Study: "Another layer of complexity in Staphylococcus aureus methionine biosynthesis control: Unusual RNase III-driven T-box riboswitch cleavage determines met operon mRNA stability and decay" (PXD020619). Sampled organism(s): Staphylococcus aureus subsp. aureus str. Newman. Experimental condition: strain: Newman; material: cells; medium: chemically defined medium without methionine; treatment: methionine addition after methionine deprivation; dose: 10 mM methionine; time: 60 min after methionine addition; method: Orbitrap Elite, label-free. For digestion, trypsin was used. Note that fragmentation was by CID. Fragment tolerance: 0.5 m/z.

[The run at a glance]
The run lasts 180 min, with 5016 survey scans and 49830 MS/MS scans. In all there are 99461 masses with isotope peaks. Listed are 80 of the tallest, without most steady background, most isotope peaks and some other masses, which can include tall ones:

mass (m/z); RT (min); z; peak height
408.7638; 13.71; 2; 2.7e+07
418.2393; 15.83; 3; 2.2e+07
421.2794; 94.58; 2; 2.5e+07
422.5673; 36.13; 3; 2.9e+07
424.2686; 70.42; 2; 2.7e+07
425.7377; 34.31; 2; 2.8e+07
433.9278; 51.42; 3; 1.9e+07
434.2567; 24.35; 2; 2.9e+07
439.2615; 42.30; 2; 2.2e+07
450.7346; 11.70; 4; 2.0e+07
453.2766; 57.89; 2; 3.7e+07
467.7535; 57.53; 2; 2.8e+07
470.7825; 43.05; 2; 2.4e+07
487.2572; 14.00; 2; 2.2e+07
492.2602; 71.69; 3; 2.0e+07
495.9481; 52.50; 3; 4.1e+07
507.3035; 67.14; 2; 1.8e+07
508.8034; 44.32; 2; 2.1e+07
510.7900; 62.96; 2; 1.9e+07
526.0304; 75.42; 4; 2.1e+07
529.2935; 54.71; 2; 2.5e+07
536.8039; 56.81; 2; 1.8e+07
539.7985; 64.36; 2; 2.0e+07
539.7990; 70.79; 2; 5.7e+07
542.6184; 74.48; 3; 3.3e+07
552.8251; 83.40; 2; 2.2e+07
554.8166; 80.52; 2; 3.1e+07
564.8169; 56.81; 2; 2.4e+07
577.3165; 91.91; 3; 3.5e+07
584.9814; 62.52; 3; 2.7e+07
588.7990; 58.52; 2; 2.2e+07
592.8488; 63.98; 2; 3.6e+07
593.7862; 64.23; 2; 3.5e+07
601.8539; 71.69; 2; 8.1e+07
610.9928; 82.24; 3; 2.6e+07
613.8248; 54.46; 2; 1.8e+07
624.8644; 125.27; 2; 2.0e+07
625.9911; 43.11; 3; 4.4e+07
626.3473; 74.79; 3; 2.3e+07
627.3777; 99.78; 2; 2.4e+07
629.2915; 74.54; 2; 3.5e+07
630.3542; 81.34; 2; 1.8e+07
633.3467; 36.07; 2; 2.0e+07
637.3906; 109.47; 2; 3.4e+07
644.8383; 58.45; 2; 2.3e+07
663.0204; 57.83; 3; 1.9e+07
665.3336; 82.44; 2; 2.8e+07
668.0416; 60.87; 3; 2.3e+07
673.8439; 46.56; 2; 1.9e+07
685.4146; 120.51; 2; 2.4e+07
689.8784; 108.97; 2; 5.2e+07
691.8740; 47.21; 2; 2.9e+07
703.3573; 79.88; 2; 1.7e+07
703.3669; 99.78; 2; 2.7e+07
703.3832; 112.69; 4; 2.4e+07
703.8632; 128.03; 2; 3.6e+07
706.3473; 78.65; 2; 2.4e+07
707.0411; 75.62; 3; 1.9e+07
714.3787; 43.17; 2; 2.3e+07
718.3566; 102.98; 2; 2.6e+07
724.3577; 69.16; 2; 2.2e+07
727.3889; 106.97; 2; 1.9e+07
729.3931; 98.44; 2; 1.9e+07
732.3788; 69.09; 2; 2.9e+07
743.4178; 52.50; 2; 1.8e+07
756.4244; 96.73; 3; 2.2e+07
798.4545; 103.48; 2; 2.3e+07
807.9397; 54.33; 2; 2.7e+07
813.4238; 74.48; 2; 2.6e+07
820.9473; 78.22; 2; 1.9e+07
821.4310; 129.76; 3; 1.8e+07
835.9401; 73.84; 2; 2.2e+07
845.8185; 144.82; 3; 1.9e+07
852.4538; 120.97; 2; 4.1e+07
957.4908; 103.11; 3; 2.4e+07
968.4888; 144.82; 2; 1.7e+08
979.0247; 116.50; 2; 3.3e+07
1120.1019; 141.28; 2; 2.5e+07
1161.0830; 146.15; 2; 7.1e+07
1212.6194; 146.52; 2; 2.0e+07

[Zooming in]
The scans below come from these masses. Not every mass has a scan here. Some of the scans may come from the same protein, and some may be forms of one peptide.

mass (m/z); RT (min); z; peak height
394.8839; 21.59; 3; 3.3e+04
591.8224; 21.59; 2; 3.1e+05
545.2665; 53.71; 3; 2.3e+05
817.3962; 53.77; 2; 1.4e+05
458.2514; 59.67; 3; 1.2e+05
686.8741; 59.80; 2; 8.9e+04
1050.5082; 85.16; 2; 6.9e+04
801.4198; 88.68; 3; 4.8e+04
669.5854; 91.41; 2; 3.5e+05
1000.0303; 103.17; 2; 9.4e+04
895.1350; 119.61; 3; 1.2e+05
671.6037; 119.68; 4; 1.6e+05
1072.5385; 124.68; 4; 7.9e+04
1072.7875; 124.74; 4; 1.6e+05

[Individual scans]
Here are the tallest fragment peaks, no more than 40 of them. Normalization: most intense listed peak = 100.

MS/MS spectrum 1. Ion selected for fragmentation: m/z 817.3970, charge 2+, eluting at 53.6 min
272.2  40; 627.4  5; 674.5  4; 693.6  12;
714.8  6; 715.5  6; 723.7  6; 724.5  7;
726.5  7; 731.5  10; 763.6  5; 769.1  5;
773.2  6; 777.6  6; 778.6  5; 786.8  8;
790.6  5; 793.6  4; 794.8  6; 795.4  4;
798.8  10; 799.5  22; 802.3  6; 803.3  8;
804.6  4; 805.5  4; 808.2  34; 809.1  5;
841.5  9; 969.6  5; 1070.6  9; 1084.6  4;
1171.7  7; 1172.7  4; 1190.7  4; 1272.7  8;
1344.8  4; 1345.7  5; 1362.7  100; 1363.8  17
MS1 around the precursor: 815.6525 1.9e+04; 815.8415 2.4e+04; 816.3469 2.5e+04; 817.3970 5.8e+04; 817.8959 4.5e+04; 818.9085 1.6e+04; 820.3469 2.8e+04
Top candidate: FTITTTKDVYEC(cam)R, probability 99%
Source protein: Pyridine nucleotide-disulphide oxidoreductase (NWMN_1388, A0A0H3K8L5)
Marked peaks: 808.2 p-H2O++, 693.6 y11++, 841.5 y6, 1070.6 y8, 1272.7 y10, 1171.7 y9, 726.5 y5, 627.4 y4, 969.6 y7, 1172.7 y9 iso1, 793.6 b7

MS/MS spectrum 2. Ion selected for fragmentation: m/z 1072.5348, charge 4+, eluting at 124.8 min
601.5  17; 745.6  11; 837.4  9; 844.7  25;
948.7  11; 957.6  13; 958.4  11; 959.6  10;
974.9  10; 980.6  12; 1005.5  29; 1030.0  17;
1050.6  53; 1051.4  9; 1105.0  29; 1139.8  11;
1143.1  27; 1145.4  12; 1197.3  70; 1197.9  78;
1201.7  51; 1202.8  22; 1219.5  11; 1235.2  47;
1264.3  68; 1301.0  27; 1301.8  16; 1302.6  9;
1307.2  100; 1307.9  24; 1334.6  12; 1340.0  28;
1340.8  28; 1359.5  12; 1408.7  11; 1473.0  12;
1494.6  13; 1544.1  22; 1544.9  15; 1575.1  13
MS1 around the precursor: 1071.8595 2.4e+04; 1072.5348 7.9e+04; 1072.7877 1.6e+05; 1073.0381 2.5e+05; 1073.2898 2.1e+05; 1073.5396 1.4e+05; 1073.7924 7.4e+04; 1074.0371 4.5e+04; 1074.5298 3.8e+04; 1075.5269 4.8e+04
Top candidate: GNVVESIYNYPTHQTFFSSSDKLSIGDVPFIVEESKPR, probability 90%
Source protein: Pyridine nucleotide-disulphide oxidoreductase (NWMN_1388, A0A0H3K8L5)
Marked peaks: 1197.3 y31+++, 1050.6 y28+++, 1201.7 y10, 1105.0 y9 or y29+++, 1301.0 y11, 844.7 y7, 1202.8 y10 iso1, 1544.1 b28++, 1030.0 b28+++, 601.5 y10++, 1301.8 y11 iso1, 1575.1 y28++, 957.6 y8, 1494.6 b27++, 1473.0 y13, 745.6 y6, 1139.8 b10, 1219.5 y22++, 837.4 y15++

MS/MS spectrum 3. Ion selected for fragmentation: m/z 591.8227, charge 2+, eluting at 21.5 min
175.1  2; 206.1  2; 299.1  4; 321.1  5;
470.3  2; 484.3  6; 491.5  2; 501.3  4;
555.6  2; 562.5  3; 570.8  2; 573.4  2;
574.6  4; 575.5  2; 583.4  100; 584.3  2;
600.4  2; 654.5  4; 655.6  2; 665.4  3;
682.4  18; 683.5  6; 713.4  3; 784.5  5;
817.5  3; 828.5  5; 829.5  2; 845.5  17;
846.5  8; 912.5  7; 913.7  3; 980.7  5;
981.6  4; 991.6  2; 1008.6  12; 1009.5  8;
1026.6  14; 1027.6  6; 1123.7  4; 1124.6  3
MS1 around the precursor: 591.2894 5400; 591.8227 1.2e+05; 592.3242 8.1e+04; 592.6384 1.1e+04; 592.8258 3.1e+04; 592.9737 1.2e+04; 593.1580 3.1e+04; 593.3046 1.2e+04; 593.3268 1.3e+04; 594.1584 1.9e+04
Top candidate: RNQALVYYR, probability 99%
Source protein: Pyridine nucleotide-disulphide oxidoreductase (NWMN_1388, A0A0H3K8L5)
Marked peaks: 682.4 b6, 845.5 b7, 1026.6 y8, 1008.6 b8, 846.5 b7 iso1, 912.5 y7, 484.3 y3-NH3, 1027.6 y8 iso1, 683.5 b6 iso1, 321.1 y2-NH3, 980.7 a8, 828.5 b7-NH3, 784.5 y6, 654.5 a6, 501.3 y3, 665.4 b6-NH3, 713.4 y5, 817.5 a7, 913.7 y7 iso1, 470.3 b4, 991.6 b8-NH3, 600.4 y4, 175.1 y1, 829.5 b7-NH3 iso1

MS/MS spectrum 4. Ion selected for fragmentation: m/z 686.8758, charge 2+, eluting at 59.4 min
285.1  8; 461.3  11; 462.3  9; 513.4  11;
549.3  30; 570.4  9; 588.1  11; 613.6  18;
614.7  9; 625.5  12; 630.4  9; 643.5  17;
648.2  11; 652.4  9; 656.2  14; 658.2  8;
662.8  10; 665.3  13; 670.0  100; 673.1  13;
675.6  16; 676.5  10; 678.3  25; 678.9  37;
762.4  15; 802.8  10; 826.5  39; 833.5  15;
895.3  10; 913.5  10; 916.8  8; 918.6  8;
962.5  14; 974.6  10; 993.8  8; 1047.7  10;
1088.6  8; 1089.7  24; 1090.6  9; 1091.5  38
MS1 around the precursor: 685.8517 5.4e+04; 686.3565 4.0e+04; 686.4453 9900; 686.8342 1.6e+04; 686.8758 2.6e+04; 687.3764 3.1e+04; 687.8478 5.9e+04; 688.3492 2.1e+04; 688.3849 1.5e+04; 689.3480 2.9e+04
Top candidate: FHGGIIAQSMLAK, probability 90%
Source protein: Pyridine nucleotide-disulphide oxidoreductase (NWMN_1388, A0A0H3K8L5)
Marked peaks: 549.3 y5, 613.6 y12++, 625.5 b6, 974.6 y9, 285.1 b2, 1088.6 y11

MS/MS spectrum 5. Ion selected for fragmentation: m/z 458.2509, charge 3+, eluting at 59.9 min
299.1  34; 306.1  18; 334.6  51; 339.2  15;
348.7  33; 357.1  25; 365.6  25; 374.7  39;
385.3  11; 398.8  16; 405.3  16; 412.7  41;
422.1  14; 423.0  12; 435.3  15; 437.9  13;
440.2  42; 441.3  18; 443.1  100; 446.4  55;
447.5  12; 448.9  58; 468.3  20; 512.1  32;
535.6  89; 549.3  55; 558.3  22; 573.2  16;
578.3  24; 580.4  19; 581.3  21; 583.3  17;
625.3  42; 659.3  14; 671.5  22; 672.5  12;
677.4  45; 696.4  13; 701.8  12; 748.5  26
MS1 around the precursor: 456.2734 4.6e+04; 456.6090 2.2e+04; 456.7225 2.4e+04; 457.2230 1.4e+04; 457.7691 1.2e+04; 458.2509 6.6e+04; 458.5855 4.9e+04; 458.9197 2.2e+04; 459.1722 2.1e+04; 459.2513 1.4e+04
Top candidate: FHGGIIAQSMLAK, probability 99%
Source protein: Pyridine nucleotide-disulphide oxidoreductase (NWMN_1388, A0A0H3K8L5)
Marked peaks: 549.3 y5, 677.4 y6, 625.3 b6, 412.7 b8++, 374.7 y7++, 348.7 b7++, 512.1 b5, 578.3 b11++, 339.2 y6++, 696.4 b7

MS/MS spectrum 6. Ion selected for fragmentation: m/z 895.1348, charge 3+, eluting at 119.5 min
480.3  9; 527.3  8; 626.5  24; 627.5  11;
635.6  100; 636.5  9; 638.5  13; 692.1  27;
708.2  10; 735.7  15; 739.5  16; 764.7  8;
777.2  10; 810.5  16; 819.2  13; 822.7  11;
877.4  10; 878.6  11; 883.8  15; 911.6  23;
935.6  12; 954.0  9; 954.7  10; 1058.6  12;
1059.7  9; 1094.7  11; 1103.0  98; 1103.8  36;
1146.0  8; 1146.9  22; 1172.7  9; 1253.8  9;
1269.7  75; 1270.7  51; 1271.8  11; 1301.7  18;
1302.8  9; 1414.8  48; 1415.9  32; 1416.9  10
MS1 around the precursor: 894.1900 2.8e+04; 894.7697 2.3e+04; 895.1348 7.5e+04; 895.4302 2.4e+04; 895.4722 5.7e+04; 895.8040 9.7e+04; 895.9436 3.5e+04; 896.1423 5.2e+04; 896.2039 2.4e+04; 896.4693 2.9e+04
Top candidate: GGDYSPSIKPWILPNFTALVNHEK, probability 99%
Source protein: Pyridine nucleotide-disulphide oxidoreductase (NWMN_1388, A0A0H3K8L5)
Marked peaks: 635.6 y11++, 1103.0 y19++, 1269.7 y11, 1270.7 y11 iso1, 1414.8 b13, 1415.9 b13 iso1, 692.1 y12++, 626.5 y5, 911.6 y8, 1301.7 b12, 810.5 y7, 739.5 y6, 735.7 y19+++, 819.2 y21+++, 1058.6 y9, 627.5 y5 iso1, 708.2 b13++, 480.3 b5, 954.0 y16++, 1302.8 b12 iso1, 1059.7 y9 iso1, 1172.7 y10, 527.3 y4, 1146.0 y20++, 764.7 y20+++

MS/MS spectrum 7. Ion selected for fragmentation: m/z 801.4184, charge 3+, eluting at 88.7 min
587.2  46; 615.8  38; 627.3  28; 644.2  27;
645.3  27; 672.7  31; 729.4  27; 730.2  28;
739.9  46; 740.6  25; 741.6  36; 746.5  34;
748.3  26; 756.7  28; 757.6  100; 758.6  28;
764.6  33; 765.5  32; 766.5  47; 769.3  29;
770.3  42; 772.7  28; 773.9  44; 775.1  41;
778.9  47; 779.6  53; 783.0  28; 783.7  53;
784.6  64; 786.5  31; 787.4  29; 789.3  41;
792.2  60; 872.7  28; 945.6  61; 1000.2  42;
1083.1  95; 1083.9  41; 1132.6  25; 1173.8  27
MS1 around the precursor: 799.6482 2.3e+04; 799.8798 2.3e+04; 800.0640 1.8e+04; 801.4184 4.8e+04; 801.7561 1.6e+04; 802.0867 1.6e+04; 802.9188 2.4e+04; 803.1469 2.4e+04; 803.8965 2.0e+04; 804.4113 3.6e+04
Top candidate: M(ox)QKVESIIIGGGPC(cam)GLSAAIEQK, probability 90%
Source protein: Pyridine nucleotide-disulphide oxidoreductase (NWMN_1388, A0A0H3K8L5)
Marked peaks: 945.6 b8, 587.2 y11++ or b11++, 1000.2 y20++ or b20++, 615.8 y12++ or b12++, 746.5 y7, 672.7 y14++, 772.7 b15++, 872.7 b17++, 644.2 y13++, 1173.8 y11, 729.4 y15++ or y7-NH3

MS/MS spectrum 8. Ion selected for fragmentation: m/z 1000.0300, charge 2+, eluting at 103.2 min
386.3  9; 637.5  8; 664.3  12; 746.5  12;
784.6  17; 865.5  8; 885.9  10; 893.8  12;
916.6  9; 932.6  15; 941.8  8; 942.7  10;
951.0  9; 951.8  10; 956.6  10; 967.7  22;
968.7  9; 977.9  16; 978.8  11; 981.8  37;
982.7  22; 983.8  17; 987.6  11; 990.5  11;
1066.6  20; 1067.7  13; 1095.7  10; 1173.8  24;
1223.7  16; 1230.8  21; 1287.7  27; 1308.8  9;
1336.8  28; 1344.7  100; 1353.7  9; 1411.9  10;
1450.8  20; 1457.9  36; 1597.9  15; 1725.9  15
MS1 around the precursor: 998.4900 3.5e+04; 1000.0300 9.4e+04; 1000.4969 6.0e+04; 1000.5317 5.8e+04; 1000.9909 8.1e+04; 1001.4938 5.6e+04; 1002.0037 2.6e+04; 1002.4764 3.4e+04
Top candidate: VESIIIGGGPC(cam)GLSAAIEQK, probability 90%
Source protein: Pyridine nucleotide-disulphide oxidoreductase (NWMN_1388, A0A0H3K8L5)
Marked peaks: 1344.7 y14, 1457.9 y15, 1287.7 y13, 1173.8 y11, 1230.8 y12, 746.5 y7, 1411.9 b15, 916.6 y9, 386.3 y3-H2O, 941.8 y19-H2O++, 637.5 b6-H2O

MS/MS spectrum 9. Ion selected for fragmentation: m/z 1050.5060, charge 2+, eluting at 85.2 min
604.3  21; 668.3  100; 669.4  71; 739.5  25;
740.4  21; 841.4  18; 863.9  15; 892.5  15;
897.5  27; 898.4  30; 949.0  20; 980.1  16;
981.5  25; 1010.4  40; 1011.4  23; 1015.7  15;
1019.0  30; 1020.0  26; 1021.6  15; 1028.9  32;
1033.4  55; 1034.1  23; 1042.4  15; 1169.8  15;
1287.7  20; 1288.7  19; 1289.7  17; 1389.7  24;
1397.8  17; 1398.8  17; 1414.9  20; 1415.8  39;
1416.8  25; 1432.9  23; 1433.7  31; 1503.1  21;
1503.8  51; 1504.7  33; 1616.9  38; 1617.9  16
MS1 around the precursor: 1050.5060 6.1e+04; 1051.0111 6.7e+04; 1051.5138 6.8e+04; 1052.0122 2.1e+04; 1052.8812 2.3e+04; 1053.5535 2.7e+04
Top candidate: SVGIQINTNEFGTAPM(ox)YNK, probability 90%
Source protein: Pyridine nucleotide-disulphide oxidoreductase (NWMN_1388, A0A0H3K8L5)
Marked peaks: 668.3 y5, 1415.8 b14-NH3, 897.5 y8, 1416.8 b14-NH3 iso1, 739.5 y6, 1432.9 b14, 1414.9 b14-H2O, 1287.7 y11, 1288.7 y11 iso1, 1042.4 p-NH3++

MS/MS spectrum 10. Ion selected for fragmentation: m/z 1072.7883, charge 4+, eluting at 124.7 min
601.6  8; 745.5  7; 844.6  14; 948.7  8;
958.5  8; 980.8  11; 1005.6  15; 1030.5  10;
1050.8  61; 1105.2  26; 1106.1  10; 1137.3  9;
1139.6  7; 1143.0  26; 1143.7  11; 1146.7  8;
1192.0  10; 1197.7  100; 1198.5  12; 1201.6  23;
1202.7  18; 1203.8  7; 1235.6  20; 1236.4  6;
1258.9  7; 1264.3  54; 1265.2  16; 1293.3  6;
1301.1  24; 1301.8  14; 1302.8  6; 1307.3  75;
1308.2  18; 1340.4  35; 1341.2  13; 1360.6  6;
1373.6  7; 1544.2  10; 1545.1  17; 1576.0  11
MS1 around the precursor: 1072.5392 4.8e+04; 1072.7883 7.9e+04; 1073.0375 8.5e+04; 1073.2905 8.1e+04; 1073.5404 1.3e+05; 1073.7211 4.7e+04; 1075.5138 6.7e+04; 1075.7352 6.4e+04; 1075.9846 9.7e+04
Top candidate: GNVVESIYNYPTHQTFFSSSDKLSIGDVPFIVEESKPR picked at isotope +1, probability 25% or GNVVESIYNYPTHQ(deam)TFFSSSDKLSIGDVPFIVEESKPR, probability 10% or something unlisted, probability 65%
Source protein: Pyridine nucleotide-disulphide oxidoreductase (NWMN_1388, A0A0H3K8L5), if the peptide is right
Marked peaks for the first candidate: 1143.0 y30+++ or b31-H2O+++, 1301.1 y11 or y34-H2O+++, 1201.6 y10, 1202.7 y10 iso1, 844.6 y7, 1544.2 b28++, 948.7 a9 or y17-H2O++, 601.6 y10++, 1139.6 b10, 745.5 y6

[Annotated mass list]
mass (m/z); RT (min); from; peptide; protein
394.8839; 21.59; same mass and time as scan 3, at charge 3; RNQALVYYR; Pyridine nucleotide-disulphide oxidoreductase (A0A0H3K8L5)
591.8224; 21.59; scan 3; RNQALVYYR; Pyridine nucleotide-disulphide oxidoreductase (A0A0H3K8L5)
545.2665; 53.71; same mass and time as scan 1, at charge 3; FTITTTKDVYEC(cam)R; Pyridine nucleotide-disulphide oxidoreductase (A0A0H3K8L5)
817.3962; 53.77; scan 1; FTITTTKDVYEC(cam)R; Pyridine nucleotide-disulphide oxidoreductase (A0A0H3K8L5)
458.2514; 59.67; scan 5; FHGGIIAQSMLAK; Pyridine nucleotide-disulphide oxidoreductase (A0A0H3K8L5)
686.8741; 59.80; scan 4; FHGGIIAQSMLAK; Pyridine nucleotide-disulphide oxidoreductase (A0A0H3K8L5)
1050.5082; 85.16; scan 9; SVGIQINTNEFGTAPM(ox)YNK; Pyridine nucleotide-disulphide oxidoreductase (A0A0H3K8L5)
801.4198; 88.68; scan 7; M(ox)QKVESIIIGGGPC(cam)GLSAAIEQK; Pyridine nucleotide-disulphide oxidoreductase (A0A0H3K8L5)
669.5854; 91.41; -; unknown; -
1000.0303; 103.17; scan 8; VESIIIGGGPC(cam)GLSAAIEQK; Pyridine nucleotide-disulphide oxidoreductase (A0A0H3K8L5)
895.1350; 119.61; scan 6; GGDYSPSIKPWILPNFTALVNHEK; Pyridine nucleotide-disulphide oxidoreductase (A0A0H3K8L5)
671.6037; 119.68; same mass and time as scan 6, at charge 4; GGDYSPSIKPWILPNFTALVNHEK; Pyridine nucleotide-disulphide oxidoreductase (A0A0H3K8L5)
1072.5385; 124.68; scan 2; GNVVESIYNYPTHQTFFSSSDKLSIGDVPFIVEESKPR; Pyridine nucleotide-disulphide oxidoreductase (A0A0H3K8L5)
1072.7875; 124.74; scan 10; GNVVESIYNYPTHQTFFSSSDKLSIGDVPFIVEESKPR picked at isotope +1 (only a guess); Pyridine nucleotide-disulphide oxidoreductase (A0A0H3K8L5), if the peptide is right

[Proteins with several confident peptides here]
- Scans 1, 2, 3, 4, 5, 6, 7, 8 and 9: 8 peptides of Pyridine nucleotide-disulphide oxidoreductase (NWMN_1388, A0A0H3K8L5). These scans cover residues 1-23, 35-81, 107-119, 188-211, 259-277 and 309-321 of its 328 residues. Scan 10 may belong here too.